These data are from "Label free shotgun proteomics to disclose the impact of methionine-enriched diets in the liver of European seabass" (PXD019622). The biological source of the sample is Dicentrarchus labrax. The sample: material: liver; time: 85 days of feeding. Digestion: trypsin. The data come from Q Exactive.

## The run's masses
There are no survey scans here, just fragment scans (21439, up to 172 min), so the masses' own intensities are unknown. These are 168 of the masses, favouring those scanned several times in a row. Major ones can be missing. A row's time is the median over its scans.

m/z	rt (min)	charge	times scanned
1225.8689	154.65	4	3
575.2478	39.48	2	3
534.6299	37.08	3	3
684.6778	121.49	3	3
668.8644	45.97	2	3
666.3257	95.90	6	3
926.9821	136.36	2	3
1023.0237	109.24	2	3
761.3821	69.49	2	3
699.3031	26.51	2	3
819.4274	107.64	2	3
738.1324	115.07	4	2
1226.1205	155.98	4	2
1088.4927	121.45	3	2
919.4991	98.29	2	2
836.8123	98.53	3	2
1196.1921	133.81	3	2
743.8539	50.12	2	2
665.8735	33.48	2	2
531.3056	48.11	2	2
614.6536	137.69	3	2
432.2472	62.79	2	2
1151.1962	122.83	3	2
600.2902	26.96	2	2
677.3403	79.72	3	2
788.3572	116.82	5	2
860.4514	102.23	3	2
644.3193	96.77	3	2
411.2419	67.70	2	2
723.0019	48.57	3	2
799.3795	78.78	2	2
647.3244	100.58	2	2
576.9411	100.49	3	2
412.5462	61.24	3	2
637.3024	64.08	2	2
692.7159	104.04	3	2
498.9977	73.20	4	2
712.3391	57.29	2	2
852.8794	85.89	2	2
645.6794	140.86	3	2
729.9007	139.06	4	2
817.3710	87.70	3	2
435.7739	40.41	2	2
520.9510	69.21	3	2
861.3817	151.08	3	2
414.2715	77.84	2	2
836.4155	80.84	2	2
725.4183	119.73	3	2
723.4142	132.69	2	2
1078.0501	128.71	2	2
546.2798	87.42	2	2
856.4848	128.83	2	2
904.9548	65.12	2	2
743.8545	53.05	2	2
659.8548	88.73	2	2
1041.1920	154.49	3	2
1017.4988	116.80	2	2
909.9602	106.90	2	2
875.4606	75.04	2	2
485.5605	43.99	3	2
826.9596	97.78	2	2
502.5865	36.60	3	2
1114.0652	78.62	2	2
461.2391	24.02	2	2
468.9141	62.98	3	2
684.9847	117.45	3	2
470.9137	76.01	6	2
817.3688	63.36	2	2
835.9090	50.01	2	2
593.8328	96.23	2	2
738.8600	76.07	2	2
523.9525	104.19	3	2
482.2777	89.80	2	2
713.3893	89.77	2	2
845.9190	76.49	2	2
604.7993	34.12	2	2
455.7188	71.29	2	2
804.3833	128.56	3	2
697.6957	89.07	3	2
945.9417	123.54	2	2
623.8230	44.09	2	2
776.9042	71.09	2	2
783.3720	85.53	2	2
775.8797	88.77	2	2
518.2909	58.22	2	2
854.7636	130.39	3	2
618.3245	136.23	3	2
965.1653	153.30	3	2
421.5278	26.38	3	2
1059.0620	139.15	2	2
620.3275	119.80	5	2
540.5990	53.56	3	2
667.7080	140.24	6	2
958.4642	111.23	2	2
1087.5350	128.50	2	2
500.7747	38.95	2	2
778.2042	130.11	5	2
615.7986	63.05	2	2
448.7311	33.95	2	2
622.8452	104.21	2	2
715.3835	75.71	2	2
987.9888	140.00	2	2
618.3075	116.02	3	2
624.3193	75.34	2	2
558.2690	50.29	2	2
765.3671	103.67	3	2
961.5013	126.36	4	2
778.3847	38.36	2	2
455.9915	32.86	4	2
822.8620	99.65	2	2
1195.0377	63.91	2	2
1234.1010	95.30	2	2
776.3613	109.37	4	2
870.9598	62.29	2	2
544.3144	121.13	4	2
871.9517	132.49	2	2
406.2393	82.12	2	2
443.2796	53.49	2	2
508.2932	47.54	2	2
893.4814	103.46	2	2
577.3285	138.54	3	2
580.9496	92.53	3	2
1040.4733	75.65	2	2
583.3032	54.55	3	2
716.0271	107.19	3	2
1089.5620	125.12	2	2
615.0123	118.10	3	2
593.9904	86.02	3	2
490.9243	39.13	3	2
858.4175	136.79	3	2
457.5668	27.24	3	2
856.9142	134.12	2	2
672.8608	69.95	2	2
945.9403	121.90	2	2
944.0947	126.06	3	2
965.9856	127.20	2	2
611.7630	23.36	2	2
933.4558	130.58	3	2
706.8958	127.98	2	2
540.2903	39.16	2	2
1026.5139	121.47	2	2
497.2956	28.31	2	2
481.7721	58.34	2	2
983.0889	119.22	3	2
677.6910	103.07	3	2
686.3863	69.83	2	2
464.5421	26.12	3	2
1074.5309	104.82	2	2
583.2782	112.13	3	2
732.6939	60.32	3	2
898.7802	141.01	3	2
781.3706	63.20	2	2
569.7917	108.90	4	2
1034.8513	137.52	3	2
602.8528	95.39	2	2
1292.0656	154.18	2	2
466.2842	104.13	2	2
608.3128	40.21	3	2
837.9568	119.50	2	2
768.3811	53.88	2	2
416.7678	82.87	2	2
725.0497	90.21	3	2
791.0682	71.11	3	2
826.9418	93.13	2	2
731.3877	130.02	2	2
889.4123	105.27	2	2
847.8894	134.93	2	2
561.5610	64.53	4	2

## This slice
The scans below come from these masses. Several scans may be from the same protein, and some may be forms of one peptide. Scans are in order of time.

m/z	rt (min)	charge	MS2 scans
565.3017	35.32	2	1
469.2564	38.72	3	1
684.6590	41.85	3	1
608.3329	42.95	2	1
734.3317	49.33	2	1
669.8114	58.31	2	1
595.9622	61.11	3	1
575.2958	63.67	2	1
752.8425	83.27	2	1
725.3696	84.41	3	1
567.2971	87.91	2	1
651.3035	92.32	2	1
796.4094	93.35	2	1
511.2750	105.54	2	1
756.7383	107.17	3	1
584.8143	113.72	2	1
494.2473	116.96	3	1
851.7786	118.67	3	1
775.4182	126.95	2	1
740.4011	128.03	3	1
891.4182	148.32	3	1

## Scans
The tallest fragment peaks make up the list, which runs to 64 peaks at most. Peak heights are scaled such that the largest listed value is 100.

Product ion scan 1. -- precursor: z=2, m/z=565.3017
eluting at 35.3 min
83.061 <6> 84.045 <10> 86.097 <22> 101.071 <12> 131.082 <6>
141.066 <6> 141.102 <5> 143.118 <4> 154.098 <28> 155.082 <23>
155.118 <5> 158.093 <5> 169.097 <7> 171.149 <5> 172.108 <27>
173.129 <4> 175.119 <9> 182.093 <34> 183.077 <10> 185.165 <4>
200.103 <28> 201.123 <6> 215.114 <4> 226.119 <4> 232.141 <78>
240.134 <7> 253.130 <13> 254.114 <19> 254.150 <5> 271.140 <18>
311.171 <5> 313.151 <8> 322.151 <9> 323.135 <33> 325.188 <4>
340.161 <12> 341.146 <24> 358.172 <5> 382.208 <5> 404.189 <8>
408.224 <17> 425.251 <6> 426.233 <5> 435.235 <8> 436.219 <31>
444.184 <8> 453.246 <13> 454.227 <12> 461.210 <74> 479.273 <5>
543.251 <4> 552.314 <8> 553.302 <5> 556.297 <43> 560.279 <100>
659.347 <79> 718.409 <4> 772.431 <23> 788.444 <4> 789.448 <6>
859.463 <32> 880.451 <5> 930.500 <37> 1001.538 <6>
Rank 1: none found

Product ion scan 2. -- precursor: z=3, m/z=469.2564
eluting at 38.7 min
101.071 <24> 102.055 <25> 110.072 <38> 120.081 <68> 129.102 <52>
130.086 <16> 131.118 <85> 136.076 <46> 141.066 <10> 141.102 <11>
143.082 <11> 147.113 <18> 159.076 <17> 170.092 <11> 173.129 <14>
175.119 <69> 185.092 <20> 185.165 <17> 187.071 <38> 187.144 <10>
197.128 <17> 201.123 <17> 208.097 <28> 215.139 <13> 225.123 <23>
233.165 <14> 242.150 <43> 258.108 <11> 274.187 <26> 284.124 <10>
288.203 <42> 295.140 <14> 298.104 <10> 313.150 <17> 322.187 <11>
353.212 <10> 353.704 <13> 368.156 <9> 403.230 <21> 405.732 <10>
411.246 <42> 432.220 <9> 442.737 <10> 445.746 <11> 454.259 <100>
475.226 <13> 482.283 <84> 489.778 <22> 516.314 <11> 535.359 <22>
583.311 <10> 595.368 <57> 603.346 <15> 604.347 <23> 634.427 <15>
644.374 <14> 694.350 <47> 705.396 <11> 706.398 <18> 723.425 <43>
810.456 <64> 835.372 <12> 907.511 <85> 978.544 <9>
Rank 1: LQADAPSQLAHVR
ID confidence: 0.99
Matched peaks:
175.119: y1
274.187: y2
411.246: y3
482.283: y4
595.368: y5
723.425: y6
810.456: y7
405.732: y7²⁺
907.511: y8
454.259: y8²⁺
978.544: y9
489.778: y9²⁺
242.150: b2
706.398: y6-NH3
353.704: y6-NH3²⁺
445.746: y8-NH3²⁺
225.123: b2-NH3
159.076: int(AD-CO)
185.092: int(PS)
187.071: int(AD)
258.108: int(ADA)
284.124: int(DAP)
295.140: int(PSQ-H2O)
313.150: int(PSQ)
322.187: int(LAH)
101.071: imm(Q)
110.072: imm(H)

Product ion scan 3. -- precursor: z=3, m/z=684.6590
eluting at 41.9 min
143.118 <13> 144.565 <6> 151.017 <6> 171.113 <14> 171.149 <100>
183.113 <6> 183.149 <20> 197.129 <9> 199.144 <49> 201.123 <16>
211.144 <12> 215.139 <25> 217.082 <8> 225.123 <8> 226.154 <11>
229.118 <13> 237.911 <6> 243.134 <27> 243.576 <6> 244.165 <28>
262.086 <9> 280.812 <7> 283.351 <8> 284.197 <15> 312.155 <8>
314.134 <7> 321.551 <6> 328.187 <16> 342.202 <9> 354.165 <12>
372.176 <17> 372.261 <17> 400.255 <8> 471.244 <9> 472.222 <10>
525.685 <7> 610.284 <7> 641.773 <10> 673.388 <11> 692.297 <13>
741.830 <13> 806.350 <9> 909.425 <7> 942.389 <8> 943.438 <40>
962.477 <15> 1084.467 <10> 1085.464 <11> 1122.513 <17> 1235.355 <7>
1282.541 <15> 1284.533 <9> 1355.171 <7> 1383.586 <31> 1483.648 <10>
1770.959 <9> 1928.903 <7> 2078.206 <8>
Rank 1: VVELEVTC[Carbamidomethyl]C[Carbamidomethyl]SSDTAEKPK
ID confidence: 0.99
Matched peaks:
244.165: y2
372.261: y3
673.388: y6
962.477: y9
1122.513: y10
1282.541: y11
641.773: y11²⁺
1383.586: y12
692.297: y12²⁺
741.830: y13²⁺
806.350: y14²⁺
199.144: b2
328.187: b3
226.154: y2-H2O
171.149: a2
183.113: int(VT-H2O)
201.123: int(VT)
215.139: int(EL-CO)
217.082: int(DT)
225.123: int(EL-H2O)
229.118: int(VE)
243.134: int(EL)
262.086: int(TC[Carbamidomethyl])
342.202: int(VEL)
354.165: int(ELE-H2O)
372.176: int(ELE)
471.244: int(VELE)

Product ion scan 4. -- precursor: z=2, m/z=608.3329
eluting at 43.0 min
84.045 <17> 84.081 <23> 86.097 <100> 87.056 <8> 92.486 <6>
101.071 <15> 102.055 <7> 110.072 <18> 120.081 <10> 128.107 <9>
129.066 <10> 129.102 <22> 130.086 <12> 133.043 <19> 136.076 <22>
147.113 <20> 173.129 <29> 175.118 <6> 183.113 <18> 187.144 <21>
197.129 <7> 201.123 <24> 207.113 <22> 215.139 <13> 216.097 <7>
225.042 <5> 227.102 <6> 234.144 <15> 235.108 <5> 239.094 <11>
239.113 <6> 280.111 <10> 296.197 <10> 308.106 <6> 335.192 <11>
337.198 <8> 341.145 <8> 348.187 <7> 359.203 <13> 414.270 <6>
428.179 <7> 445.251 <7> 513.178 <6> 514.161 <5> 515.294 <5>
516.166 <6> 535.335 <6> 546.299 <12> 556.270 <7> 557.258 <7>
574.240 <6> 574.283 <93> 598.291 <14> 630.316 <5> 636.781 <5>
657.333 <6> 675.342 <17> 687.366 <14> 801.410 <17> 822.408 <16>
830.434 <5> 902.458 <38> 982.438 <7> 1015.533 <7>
Rank 1: VTITNLPENSK
ID confidence: 0.99
Matched peaks:
147.113: y1
234.144: y2
348.187: y3
574.283: y5
687.366: y6
801.410: y7
902.458: y8
1015.533: y9
201.123: b2
129.102: y1-H2O
130.086: y1-NH3
556.270: y5-H2O
557.258: y5-NH3
183.113: b2-H2O
296.197: b3-H2O
173.129: a2
187.144: int(TI-CO)
197.129: int(TI-H2O)
215.139: int(TI)
216.097: int(TN)
227.102: int(PE)
341.145: int(PEN)
428.179: int(PENS)
84.045: imm(E-H2O)
84.081: imm(K-NH3)
86.097: imm(L/I)
87.056: imm(N)
102.055: imm(E)
Probable second peptide in the scan: AYC[Carbamidomethyl]FETAAQR [z=2] - y1 175.118, b2 235.108, y4 445.251, y5 546.299, y6 675.342, y7 822.408, y8 982.438

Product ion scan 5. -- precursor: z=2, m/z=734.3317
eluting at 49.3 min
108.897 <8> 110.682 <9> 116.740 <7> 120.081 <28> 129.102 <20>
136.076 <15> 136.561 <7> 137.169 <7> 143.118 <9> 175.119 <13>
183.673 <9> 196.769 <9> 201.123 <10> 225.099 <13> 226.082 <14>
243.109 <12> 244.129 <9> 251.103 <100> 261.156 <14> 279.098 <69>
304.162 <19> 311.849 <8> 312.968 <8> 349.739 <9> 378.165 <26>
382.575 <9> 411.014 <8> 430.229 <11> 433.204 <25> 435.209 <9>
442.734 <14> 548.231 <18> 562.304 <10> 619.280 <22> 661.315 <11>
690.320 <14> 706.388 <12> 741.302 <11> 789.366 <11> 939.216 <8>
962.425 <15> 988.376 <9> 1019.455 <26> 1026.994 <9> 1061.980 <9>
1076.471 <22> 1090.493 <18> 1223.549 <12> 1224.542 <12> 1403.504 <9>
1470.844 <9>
Rank 1: DYVATEQLDGDNK
ID confidence: 0.99
Matched peaks:
261.156: y2
433.204: y4
548.231: y5
661.315: y6
789.366: y7
1019.455: y9
1090.493: y10
279.098: b2
378.165: b3
129.102: y1-H2O
244.129: y2-NH3
251.103: a2
136.076: imm(Y)

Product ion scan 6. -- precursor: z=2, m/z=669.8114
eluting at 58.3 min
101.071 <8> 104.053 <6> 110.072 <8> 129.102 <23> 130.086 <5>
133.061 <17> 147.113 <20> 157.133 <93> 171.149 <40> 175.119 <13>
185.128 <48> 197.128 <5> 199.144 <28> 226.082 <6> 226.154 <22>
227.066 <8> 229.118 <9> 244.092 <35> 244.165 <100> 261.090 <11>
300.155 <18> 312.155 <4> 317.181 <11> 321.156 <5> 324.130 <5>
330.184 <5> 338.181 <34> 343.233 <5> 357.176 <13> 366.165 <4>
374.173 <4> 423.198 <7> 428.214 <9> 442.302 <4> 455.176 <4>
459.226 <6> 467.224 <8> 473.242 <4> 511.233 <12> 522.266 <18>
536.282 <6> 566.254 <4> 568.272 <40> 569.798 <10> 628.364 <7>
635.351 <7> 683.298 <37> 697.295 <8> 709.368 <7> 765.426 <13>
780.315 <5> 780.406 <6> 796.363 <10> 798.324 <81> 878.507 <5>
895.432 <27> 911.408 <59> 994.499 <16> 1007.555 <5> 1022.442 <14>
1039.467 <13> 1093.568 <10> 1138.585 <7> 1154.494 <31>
Rank 1: ALDQLDDTEYR
ID confidence: 0.99
Matched peaks:
175.119: y1
338.181: y2
467.224: y3
568.272: y4
683.298: y5
798.324: y6
911.408: y7
1039.467: y8
1154.494: y9
185.128: b2
300.155: b3
428.214: b4
321.156: y2-NH3
780.315: y6-H2O
1022.442: y8-NH3
511.233: y8-H2O²⁺
157.133: a2
229.118: int(LD)
244.092: int(DQ)
357.176: int(LDQ)
101.071: imm(Q)
Probable second peptide in the scan: VVMELHADVVPK [z=2] - y1 147.113, b2 199.144, y2 244.165, b3 330.184, y3 343.233, y4 442.302, b4 459.226, y6 628.364, b6 709.368, y7 765.426, b7 780.406, y8 878.507, b8 895.432, b9 994.499, y9 1007.555, b10 1093.568, y10 1138.585

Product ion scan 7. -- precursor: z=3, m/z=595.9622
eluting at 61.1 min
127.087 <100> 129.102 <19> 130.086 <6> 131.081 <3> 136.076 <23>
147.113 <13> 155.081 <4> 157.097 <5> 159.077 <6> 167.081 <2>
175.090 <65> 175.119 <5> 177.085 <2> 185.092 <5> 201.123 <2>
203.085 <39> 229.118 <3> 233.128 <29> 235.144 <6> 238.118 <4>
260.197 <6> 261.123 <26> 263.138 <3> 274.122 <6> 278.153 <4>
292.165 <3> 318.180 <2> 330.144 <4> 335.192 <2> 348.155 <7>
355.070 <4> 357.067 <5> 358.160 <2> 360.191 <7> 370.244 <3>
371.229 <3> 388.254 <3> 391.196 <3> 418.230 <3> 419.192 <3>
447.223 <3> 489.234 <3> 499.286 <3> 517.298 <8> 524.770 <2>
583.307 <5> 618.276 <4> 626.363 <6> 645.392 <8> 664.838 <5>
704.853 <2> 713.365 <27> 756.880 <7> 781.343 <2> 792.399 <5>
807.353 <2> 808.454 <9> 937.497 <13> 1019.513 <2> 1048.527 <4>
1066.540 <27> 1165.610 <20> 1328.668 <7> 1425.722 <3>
Rank 1: AMASPYVEEYKEQLK
ID confidence: 0.99
Matched peaks:
147.113: y1
260.197: y2
388.254: y3
517.298: y4
645.392: y5
808.454: y6
937.497: y7
1066.540: y8
1165.610: y9
583.307: y9²⁺
1328.668: y10
664.838: y10²⁺
1425.722: y11
713.365: y11²⁺
756.880: y12²⁺
792.399: y13²⁺
203.085: b2
274.122: b3
129.102: y1-H2O
130.086: y1-NH3
370.244: y3-H2O
371.229: y3-NH3
499.286: y4-H2O
1048.527: y8-H2O
524.770: y8-H2O²⁺
704.853: y11-NH3²⁺
175.090: a2
131.081: int(AS-CO)
157.097: int(SP-CO)
159.077: int(AS)
167.081: int(SP-H2O)
185.092: int(SP)
201.123: int(VE-CO)
229.118: int(VE)
233.128: int(PY-CO)
235.144: int(YV-CO)
261.123: int(PY)
263.138: int(YV)
292.165: int(YK)
330.144: int(SPY-H2O)
348.155: int(SPY)
358.160: int(VEE)
360.191: int(PYV)
419.192: int(ASPY)
447.223: int(SPYV)
489.234: int(PYVE)
618.276: int(PYVEE)
781.343: int(PYVEEY)
136.076: imm(Y)

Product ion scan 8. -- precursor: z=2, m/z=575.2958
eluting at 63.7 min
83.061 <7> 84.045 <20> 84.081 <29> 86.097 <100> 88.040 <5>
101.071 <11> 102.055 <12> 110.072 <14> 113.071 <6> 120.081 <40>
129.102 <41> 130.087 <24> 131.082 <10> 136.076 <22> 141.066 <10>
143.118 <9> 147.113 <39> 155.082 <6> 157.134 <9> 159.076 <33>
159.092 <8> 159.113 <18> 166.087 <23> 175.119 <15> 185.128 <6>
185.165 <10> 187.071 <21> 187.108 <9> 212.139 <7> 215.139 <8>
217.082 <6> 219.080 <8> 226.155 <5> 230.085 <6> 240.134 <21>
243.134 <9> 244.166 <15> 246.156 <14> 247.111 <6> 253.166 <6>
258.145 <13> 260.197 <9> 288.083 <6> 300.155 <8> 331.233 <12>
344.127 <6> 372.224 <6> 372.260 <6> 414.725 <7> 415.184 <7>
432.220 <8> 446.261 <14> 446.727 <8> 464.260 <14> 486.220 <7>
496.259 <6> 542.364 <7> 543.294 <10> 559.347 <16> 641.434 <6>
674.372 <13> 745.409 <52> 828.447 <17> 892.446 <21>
Rank 1: ASVM[Oxidation]ADIDALK
ID confidence: 0.99
Matched peaks:
147.113: y1
260.197: y2
331.233: y3
446.261: y4
559.347: y5
674.372: y6
745.409: y7
892.446: y8
446.727: y8²⁺
496.259: y9²⁺
159.076: b2
258.145: b3
129.102: y1-H2O
130.087: y1-NH3
828.447: y8-CH4SO
414.725: y8-CH4SO²⁺
464.260: y9-CH4SO²⁺
141.066: b2-H2O
240.134: b3-H2O
131.082: a2
543.294: precursor-CH4SO²⁺
157.134: int(AL-CO)
159.113: int(SV-CO)
185.128: int(AL)
187.071: int(AD)
187.108: int(SV)
219.080: int(M[Oxidation]A)
247.111: int(VM[Oxidation])
300.155: int(ADI)
415.184: int(ADID)
84.081: imm(K-NH3)
86.097: imm(L/I)
88.040: imm(D)

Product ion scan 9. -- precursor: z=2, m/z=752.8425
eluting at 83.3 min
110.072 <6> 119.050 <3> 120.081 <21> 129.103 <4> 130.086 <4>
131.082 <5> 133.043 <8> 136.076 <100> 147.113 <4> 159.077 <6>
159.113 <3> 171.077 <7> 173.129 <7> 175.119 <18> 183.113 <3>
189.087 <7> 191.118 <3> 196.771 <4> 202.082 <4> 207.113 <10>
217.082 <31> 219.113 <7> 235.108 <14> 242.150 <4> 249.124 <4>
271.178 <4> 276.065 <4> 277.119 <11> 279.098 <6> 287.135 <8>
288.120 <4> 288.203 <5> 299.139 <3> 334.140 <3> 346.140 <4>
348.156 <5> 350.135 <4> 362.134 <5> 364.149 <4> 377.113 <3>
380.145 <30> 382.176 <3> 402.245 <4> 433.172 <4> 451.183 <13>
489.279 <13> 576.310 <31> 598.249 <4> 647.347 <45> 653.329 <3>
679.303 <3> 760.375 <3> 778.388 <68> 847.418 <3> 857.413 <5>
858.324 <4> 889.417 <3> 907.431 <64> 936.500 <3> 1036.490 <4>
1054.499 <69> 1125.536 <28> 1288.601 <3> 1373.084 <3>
Rank 1: TDYAFEMASSNIR
ID confidence: 0.99
Matched peaks:
175.119: y1
288.203: y2
402.245: y3
489.279: y4
576.310: y5
647.347: y6
778.388: y7
907.431: y8
1054.499: y9
1125.536: y10
1288.601: y11
217.082: b2
380.145: b3
451.183: b4
598.249: b5
271.178: y2-NH3
760.375: y7-H2O
889.417: y8-H2O
1036.490: y9-H2O
362.134: b3-H2O
433.172: b4-H2O
189.087: a2
131.082: int(AS-CO)
159.077: int(AS)
191.118: int(AF-CO)
202.082: int(SN)
207.113: int(YA-CO)
219.113: int(AF)
235.108: int(YA)
249.124: int(FE-CO)
277.119: int(FE)
279.098: int(DY)
348.156: int(AFE)
350.135: int(DYA)
382.176: int(YAF)
120.081: imm(F)
136.076: imm(Y)

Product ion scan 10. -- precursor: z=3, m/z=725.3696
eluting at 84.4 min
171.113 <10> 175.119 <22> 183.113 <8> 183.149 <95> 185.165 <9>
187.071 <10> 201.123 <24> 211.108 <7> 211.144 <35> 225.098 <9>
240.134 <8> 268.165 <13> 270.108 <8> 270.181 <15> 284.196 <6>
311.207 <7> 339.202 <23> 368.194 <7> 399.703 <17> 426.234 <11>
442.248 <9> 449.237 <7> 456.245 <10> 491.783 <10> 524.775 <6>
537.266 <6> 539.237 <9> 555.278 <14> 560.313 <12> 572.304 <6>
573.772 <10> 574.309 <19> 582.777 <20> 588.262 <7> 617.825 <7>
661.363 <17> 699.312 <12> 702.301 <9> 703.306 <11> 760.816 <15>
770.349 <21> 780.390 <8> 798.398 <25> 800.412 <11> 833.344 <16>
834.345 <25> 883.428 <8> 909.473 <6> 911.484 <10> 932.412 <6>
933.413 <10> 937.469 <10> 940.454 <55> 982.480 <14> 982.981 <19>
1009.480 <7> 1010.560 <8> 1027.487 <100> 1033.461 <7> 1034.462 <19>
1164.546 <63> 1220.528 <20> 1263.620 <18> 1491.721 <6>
Rank 1: none found

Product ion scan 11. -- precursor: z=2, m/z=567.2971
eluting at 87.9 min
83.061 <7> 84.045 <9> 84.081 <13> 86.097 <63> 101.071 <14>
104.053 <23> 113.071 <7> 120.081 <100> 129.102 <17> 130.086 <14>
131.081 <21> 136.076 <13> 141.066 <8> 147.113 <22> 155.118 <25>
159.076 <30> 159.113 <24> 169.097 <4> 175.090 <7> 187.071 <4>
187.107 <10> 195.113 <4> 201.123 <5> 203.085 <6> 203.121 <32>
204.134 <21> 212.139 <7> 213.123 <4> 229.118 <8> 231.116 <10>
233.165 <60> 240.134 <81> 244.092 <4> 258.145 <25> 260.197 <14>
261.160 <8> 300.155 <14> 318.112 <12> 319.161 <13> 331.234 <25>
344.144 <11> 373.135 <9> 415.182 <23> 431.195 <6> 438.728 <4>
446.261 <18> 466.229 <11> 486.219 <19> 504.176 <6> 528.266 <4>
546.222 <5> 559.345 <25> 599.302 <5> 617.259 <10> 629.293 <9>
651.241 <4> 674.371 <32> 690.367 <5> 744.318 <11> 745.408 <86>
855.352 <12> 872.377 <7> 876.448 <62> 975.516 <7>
Against scan 8, this peptide measures about 16.00 Da lighter. The peaks in common include that scan's b3, y1, y2, y3, y4, y5, y6 and y7. Moved by the same mass, divided by the ion's charge: that scan's y8 to 876.448, y8²⁺ to 438.728.
Rank 1: ASVMADIDALK
ID confidence: 0.99
Matched peaks:
147.113: y1
260.197: y2
331.234: y3
446.261: y4
559.345: y5
674.371: y6
745.408: y7
876.448: y8
438.728: y8²⁺
975.516: y9
159.076: b2
258.145: b3
129.102: y1-H2O
130.086: y1-NH3
141.066: b2-H2O
240.134: b3-H2O
131.081: a2
159.113: int(SV-CO)
169.097: int(SV-H2O)
175.090: int(MA-CO)
187.071: int(AD)
187.107: int(SV)
201.123: int(DI-CO)
203.085: int(MA)
203.121: int(VM-CO)
229.118: int(DI)
231.116: int(VM)
300.155: int(ADI)
318.112: int(MAD)
344.144: int(DID)
415.182: int(ADID)
431.195: int(MADI)
84.081: imm(K-NH3)
86.097: imm(L/I)
104.053: imm(M)

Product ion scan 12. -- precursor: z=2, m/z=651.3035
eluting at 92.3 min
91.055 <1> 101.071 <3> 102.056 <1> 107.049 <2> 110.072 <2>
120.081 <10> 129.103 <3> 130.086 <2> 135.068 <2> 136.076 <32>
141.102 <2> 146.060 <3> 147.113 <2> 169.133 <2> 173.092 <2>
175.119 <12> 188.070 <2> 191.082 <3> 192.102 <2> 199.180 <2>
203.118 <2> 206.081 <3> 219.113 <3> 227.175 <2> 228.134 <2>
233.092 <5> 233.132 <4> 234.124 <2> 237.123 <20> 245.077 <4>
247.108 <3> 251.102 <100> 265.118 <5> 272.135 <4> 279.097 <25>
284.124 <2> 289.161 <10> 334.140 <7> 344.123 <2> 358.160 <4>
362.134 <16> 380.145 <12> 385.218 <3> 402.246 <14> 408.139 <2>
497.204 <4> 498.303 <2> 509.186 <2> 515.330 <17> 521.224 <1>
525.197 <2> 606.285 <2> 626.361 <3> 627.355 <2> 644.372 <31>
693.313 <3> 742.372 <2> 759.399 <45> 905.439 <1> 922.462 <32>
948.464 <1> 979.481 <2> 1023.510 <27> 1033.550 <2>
Rank 1: DYTYDELLNR
ID confidence: 0.99
Matched peaks:
175.119: y1
289.161: y2
402.246: y3
515.330: y4
644.372: y5
759.399: y6
922.462: y7
1023.510: y8
279.097: b2
380.145: b3
272.135: y2-NH3
385.218: y3-NH3
498.303: y4-NH3
626.361: y5-H2O
742.372: y6-NH3
905.439: y7-NH3
362.134: b3-H2O
525.197: b4-H2O
251.102: a2
199.180: int(LL-CO)
227.175: int(LL)
228.134: int(LN)
237.123: int(YT-CO)
245.077: int(DE)
247.108: int(YT-H2O)
265.118: int(YT)
358.160: int(DEL)
408.139: int(YDE)
509.186: int(TYDE)
521.224: int(YDEL)
102.056: imm(E)
136.076: imm(Y)

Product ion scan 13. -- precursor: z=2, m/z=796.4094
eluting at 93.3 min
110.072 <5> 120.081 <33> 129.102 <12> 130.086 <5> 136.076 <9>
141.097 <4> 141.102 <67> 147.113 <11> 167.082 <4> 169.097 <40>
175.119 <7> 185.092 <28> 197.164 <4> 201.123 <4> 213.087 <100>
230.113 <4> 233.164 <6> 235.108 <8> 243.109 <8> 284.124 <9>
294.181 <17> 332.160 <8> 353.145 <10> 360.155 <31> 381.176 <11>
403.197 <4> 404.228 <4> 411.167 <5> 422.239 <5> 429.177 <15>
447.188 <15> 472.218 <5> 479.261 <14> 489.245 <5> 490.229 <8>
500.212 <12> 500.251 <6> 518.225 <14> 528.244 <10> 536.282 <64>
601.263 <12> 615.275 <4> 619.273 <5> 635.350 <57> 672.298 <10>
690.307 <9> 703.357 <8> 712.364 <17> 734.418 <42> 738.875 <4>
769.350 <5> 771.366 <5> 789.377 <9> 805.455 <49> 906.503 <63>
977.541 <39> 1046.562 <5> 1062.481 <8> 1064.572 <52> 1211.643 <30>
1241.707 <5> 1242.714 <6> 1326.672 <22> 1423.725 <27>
Rank 1: PAPDFSATAVVGGQFK
ID confidence: 0.90
Matched peaks:
147.113: y1
294.181: y2
422.239: y3
479.261: y4
536.282: y5
635.350: y6
734.418: y7
805.455: y8
906.503: y9
977.541: y10
1064.572: y11
1211.643: y12
1326.672: y13
1423.725: y14
712.364: y14²⁺
169.097: b2
381.176: b4
528.244: b5
615.275: b6
129.102: y1-H2O
130.086: y1-NH3
404.228: y3-H2O
1046.562: y11-H2O
703.357: y14-H2O²⁺
738.875: y15-H2O²⁺
769.350: b8-H2O
141.102: a2
500.251: a5
185.092: int(PD-CO)
213.087: int(PD)
235.108: int(FS)
243.109: int(GGQ)
284.124: int(APD)
360.155: int(PDF)
447.188: int(PDFS)
518.225: int(PDFSA)
619.273: int(PDFSAT)
120.081: imm(F)

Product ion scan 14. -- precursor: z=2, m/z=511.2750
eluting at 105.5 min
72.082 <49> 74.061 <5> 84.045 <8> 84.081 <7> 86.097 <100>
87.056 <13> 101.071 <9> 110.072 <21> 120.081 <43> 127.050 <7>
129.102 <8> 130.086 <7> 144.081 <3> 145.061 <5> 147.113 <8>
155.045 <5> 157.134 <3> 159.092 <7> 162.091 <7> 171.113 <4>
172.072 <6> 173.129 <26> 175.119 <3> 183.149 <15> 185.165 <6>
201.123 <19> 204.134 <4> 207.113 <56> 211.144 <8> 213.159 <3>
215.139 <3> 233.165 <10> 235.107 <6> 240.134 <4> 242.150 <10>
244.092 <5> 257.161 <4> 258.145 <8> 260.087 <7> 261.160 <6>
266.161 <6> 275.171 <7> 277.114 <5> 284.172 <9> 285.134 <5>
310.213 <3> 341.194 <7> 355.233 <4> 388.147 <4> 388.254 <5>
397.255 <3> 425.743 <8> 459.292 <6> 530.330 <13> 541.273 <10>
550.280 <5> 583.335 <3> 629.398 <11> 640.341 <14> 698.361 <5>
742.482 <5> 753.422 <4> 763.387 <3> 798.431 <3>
Rank 1: GNPLVAEHGK
ID confidence: 0.95
Matched peaks:
147.113: y1
204.134: y2
341.194: y3
541.273: y5
640.341: y6
753.422: y7
425.743: y8²⁺
172.072: b2
129.102: y1-H2O
130.086: y1-NH3
155.045: b2-NH3
310.213: int(PLV)
72.082: imm(V)
84.045: imm(E-H2O)
84.081: imm(K-NH3)
86.097: imm(L/I)
87.056: imm(N)
110.072: imm(H)

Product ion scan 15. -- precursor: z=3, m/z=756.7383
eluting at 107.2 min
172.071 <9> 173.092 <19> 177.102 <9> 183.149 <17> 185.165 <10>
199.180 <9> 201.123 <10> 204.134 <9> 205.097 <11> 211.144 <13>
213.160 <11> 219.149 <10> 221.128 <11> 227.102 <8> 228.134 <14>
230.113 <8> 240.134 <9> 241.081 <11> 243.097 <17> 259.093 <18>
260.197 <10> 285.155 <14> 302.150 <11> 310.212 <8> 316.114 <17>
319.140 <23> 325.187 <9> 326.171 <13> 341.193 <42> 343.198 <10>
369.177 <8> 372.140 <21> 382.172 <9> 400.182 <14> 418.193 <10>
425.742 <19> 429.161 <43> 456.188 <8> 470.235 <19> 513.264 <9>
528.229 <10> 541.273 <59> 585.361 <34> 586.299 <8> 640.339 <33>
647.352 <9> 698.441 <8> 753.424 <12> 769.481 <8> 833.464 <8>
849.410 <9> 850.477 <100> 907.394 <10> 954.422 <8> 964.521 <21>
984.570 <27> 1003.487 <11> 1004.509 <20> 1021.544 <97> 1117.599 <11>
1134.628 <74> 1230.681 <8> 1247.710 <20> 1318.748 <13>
Compared with scan 14, the neutral mass is about 1246.66 Da heavier. Shared peaks include that scan's y2, y3, y5, y6, y7 and y8²⁺.
Rank 1: ATFGNLSTSAAILGNPLVAEHGK
ID confidence: 0.99
Matched peaks:
204.134: y2
341.193: y3
470.235: y4
541.273: y5
640.339: y6
753.424: y7
850.477: y8
425.742: y8²⁺
964.521: y9
1021.544: y10
1134.628: y11
1247.710: y12
1318.748: y13
173.092: b2
1004.509: y10-NH3
1117.599: y11-NH3
1230.681: y12-NH3
302.150: b3-H2O
586.299: b6-H2O
1003.487: b11-H2O
172.071: int(GN)
177.102: int(FG-CO)
183.149: int(PL-CO)
185.165: int(LV-CO)
201.123: int(LS)
205.097: int(FG)
211.144: int(PL)
213.160: int(LV)
228.134: int(NL)
230.113: int(SAA)
285.155: int(GNL)
310.212: int(PLV)
319.140: int(FGN)
325.187: int(NPL)
343.198: int(SAAI)
647.352: int(PLVAEH)

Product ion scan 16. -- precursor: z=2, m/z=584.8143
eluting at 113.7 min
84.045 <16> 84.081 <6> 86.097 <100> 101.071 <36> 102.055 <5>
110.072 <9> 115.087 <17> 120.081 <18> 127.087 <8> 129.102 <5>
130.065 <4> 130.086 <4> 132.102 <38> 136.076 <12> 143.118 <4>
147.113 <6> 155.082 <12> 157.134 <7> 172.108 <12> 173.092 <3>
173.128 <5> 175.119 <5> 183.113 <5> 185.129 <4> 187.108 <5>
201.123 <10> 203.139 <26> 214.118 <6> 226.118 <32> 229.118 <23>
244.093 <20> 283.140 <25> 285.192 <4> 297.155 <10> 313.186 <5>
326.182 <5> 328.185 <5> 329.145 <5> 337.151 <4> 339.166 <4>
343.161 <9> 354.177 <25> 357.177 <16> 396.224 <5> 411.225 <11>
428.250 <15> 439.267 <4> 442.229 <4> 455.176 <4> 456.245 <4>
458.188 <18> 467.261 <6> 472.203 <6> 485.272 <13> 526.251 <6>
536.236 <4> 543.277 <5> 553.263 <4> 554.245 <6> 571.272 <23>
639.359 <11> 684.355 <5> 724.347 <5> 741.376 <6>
Rank 1: IDVNEIGPQAL
ID confidence: 0.99
Matched peaks:
132.102: y1
203.139: y2
428.250: y4
485.272: y5
229.118: b2
328.185: b3
442.229: b4
571.272: b5
684.355: b6
741.376: b7
185.129: y2-H2O
313.186: y3-H2O
411.225: y4-NH3
553.263: b5-H2O
554.245: b5-NH3
724.347: b7-NH3
201.123: a2
543.277: a5
283.140: int(GPQ)
297.155: int(PQA)
329.145: int(DVN)
339.166: int(NEI-H2O)
343.161: int(VNE)
354.177: int(GPQA)
357.177: int(NEI)
396.224: int(IGPQ)
456.245: int(VNEI)
458.188: int(DVNE)
84.045: imm(E-H2O)
86.097: imm(L/I)
101.071: imm(Q)
102.055: imm(E)

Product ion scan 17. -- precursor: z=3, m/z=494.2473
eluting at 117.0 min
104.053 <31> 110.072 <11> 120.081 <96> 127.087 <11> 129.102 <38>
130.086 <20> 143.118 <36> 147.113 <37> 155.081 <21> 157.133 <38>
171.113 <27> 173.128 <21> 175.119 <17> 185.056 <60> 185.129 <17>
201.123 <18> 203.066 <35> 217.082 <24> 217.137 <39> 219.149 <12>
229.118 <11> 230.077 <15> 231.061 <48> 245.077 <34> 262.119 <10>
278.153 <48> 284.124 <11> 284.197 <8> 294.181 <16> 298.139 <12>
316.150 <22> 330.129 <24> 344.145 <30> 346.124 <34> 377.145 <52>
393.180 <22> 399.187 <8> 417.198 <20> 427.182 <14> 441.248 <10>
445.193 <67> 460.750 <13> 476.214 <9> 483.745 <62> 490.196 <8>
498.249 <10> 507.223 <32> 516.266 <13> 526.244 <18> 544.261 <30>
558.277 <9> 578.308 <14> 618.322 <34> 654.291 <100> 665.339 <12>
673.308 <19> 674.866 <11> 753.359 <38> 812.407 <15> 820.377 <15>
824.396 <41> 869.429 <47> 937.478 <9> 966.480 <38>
Rank 1: VTDEVIAVFNDMK
ID confidence: 0.90
Matched peaks:
147.113: y1
278.153: y2
393.180: y3
507.223: y4
654.291: y5
753.359: y6
824.396: y7
937.478: y8
201.123: b2
316.150: b3
445.193: b4
544.261: b5
129.102: y1-H2O
130.086: y1-NH3
490.196: y4-NH3
298.139: b3-H2O
427.182: b4-H2O
173.128: a2
417.198: a4
516.266: a5
284.197: int(VIA)
344.145: int(DEV)
346.124: int(TDE)
377.145: int(FND)
476.214: int(VFND)
104.053: imm(M)
120.081: imm(F)

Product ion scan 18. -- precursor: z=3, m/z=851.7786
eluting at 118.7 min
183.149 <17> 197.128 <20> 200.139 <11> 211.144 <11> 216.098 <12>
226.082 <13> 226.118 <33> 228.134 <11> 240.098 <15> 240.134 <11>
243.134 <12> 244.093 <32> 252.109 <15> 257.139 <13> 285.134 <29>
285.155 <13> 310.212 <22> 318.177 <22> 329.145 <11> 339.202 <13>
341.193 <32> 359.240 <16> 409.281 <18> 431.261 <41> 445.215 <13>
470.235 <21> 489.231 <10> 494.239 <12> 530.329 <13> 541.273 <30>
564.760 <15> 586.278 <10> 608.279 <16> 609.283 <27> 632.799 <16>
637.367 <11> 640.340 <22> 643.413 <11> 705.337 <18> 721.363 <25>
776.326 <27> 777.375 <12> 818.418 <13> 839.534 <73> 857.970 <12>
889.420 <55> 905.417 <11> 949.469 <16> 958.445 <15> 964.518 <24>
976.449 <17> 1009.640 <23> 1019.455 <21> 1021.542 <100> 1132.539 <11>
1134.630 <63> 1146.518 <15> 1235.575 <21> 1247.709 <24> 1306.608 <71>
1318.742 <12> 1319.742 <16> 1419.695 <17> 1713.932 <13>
Compared with scan 15, this peptide measures about 285.12 Da heavier. The peaks in common include scan 15's y4, y5, y6, y9, y10, y11, y12 and y13.
Rank 1: HFATFGN[Deamidated]LSTSAAILGNPLVAEHGK
ID confidence: 0.95
Matched peaks:
341.193: y3
470.235: y4
541.273: y5
640.340: y6
964.518: y9
1021.542: y10
1134.630: y11
1247.709: y12
1318.742: y13
285.134: b2
776.326: b7
889.420: b8
445.215: b8²⁺
976.449: b9
1235.575: b12
1306.608: b13
1419.695: b14
586.278: b5-H2O
958.445: b9-H2O
1146.518: b11-H2O
609.283: b12-H2O²⁺
257.139: a2
183.149: int(PL-CO)
211.144: int(PL)
285.155: int(LGN)
310.212: int(PLV)
1319.742: y13+i

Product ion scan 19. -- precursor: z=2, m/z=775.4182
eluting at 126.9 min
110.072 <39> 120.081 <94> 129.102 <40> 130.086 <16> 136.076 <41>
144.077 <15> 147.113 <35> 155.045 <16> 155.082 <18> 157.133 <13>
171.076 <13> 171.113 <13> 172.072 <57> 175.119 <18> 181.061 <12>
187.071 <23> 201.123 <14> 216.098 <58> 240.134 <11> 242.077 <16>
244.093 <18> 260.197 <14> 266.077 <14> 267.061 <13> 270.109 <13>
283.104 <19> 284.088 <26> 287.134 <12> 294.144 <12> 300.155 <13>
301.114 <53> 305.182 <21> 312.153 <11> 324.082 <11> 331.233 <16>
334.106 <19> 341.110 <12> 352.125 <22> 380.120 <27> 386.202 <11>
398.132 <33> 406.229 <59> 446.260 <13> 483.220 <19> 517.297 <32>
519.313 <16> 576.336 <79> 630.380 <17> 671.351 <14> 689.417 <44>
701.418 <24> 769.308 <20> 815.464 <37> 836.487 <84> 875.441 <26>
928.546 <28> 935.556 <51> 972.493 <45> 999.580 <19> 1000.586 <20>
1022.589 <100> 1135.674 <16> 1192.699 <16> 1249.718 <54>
Rank 1: NGEGGLSVFLGLTGTK
ID confidence: 0.99
Matched peaks:
147.113: y1
305.182: y3
406.229: y4
519.313: y5
576.336: y6
689.417: y7
836.487: y8
935.556: y9
1022.589: y10
1135.674: y11
1192.699: y12
1249.718: y13
172.072: b2
301.114: b3
129.102: y1-H2O
130.086: y1-NH3
155.045: b2-NH3
283.104: b3-H2O
284.088: b3-NH3
341.110: b4-NH3
398.132: b5-NH3
144.077: a2
171.113: int(GL)
187.071: int(GE)
201.123: int(LS)
244.093: int(GEG)
120.081: imm(F)

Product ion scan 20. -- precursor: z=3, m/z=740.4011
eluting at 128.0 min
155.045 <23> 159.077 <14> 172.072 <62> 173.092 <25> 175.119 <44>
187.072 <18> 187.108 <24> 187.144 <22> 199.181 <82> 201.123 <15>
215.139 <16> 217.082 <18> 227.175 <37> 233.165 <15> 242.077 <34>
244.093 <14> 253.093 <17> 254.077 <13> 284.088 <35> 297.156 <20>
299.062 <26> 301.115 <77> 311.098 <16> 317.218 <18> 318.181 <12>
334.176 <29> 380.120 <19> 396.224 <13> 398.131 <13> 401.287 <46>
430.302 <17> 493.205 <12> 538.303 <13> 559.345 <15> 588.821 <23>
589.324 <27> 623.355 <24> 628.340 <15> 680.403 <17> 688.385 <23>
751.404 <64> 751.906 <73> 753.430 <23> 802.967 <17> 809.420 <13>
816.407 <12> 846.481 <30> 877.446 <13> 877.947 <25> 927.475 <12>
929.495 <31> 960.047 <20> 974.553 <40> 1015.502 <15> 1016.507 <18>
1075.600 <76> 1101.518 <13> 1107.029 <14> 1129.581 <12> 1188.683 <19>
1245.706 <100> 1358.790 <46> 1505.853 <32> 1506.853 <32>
Compared with scan 19, the neutral mass is about 669.36 Da heavier. Recurring here: that scan's b2 and b3. Shifted by that mass: that scan's y3 to 974.553 (y9 here), y4 to 1075.600 (y10 here), y5 to 1188.683 (y11 here), y6 to 1245.706 (y12 here), y7 to 1358.790 (y13 here).
Rank 1: NGEGGLSVFLGLTGTKEELGLK
ID confidence: 0.99
Matched peaks:
317.218: y3
430.302: y4
559.345: y5
688.385: y6
974.553: y9
1075.600: y10
538.303: y10²⁺
1188.683: y11
1245.706: y12
623.355: y12²⁺
1358.790: y13
1505.853: y14
753.430: y14²⁺
802.967: y15²⁺
846.481: y16²⁺
960.047: y19²⁺
172.072: b2
301.115: b3
155.045: b2-NH3
284.088: b3-NH3
398.131: b5-NH3
159.077: int(TG)
187.072: int(GE)
187.108: int(SV)
187.144: int(LT-CO)
201.123: int(LS)
215.139: int(LT)
244.093: int(GEG)
318.181: int(FLG)
334.176: int(SVF)
1506.853: y14+i

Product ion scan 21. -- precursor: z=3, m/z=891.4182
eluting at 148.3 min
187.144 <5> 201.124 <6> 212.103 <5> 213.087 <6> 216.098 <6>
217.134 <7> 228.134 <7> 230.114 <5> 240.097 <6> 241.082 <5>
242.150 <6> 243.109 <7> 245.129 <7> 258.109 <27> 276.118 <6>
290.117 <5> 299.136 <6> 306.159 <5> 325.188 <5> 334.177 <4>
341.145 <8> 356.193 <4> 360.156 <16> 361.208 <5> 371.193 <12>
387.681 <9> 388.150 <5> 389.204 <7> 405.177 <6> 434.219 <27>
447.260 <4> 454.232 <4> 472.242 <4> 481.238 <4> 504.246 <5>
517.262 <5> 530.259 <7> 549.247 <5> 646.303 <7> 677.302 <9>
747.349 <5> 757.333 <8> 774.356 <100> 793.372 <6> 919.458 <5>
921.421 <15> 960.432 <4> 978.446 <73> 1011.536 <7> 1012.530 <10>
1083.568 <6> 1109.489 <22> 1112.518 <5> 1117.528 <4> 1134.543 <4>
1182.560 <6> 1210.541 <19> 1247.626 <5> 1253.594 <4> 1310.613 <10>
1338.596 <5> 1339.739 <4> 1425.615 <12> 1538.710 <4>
Rank 1: SSTLQEFVQNLSQTMGFPQDQMR
ID confidence: 0.99
Matched peaks:
306.159: y2
434.219: y3
549.247: y4
677.302: y5
774.356: y6
387.681: y6²⁺
921.421: y7
978.446: y8
1109.489: y9
1210.541: y10
1338.596: y11
1425.615: y12
1538.710: y13
276.118: b3
389.204: b4
517.262: b5
646.303: b6
793.372: b7
1134.543: b10
1247.626: b11
757.333: y6-NH3
960.432: y8-H2O
258.109: b3-H2O
371.193: b4-H2O
1117.528: b10-NH3
361.208: a4
201.124: int(LS)
212.103: int(QT-H2O)
216.098: int(SQ)
217.134: int(FP-CO)
228.134: int(VQ)
230.114: int(QT)
242.150: int(LQ)
243.109: int(QN)
245.129: int(FP)
290.117: int(TMG)
341.145: int(PQD)
356.193: int(QNL)
405.177: int(QEF)
472.242: int(TLQE)
504.246: int(QEFV)

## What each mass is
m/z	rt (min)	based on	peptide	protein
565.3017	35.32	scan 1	unknown	-
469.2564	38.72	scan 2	LQADAPSQLAHVR	Apolipoprotein A-I (A0A8P4GDQ8)
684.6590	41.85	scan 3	VVELEVTC[Carbamidomethyl]C[Carbamidomethyl]SSDTAEKPK	Glutamine--tRNA ligase (A0A8C4GPJ8)
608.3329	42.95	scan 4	VTITNLPENSK	Glutamine--tRNA ligase (A0A8C4GPJ8)
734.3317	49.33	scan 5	DYVATEQLDGDNK	usp7
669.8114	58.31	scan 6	ALDQLDDTEYR	Apolipoprotein A-I (A0A8P4GDQ8)
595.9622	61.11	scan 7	AMASPYVEEYKEQLK	Apolipoprotein A-I (A0A8P4GDQ8)
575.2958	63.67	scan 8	ASVM[Oxidation]ADIDALK	Apolipoprotein A-I (A0A8P4GDQ8)
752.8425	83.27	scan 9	TDYAFEMASSNIR	adhfe1
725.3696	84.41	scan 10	unknown	-
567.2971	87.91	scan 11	ASVMADIDALK	Apolipoprotein A-I (A0A8P4GDQ8)
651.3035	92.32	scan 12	DYTYDELLNR	eif2s2
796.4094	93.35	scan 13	PAPDFSATAVVGGQFK	-
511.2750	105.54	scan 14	GNPLVAEHGK	hbba1
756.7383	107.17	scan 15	ATFGNLSTSAAILGNPLVAEHGK	hbba1
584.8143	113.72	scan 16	IDVNEIGPQAL	hbba1
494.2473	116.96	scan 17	VTDEVIAVFNDMK	cfl1
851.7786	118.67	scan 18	HFATFGN[Deamidated]LSTSAAILGNPLVAEHGK	hbba1
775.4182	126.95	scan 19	NGEGGLSVFLGLTGTK	retsat.2
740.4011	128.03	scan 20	NGEGGLSVFLGLTGTKEELGLK	retsat.2
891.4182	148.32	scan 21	SSTLQEFVQNLSQTMGFPQDQMR	usp7

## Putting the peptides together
- Scans 2, 6, 7, 8 and 11: 4 peptides of Apolipoprotein A-I (LOC127362115, A0A8P4GDQ8). These scans cover residues 21-33, 50-60, 104-114 and 203-217 of its 263 residues.
- Scans 3 and 4: 2 peptides of Glutamine--tRNA ligase (A0A8C4GPJ8). These scans cover residues 579-589 and 662-679 of its 779 residues.
- Scans 5 and 21: 2 peptides of Ubiquitin carboxyl-terminal hydrolase 7 (usp7, A0A8C4DH30). These scans cover residues 396-408 and 629-651 of its 1132 residues.
- Scans 14, 15, 16 and 18: 4 peptides of Ba1 globin, like (hbba1, A0A8C4DPK7). These scans cover residues 19-29 and 42-66 of its 175 residues.
- Scans 19 and 20: 2 peptides of All-trans-retinol 13,14-reductase (retsat.2, A0A8C4HDT6). These scans cover residues 343-364 of its 574 residues.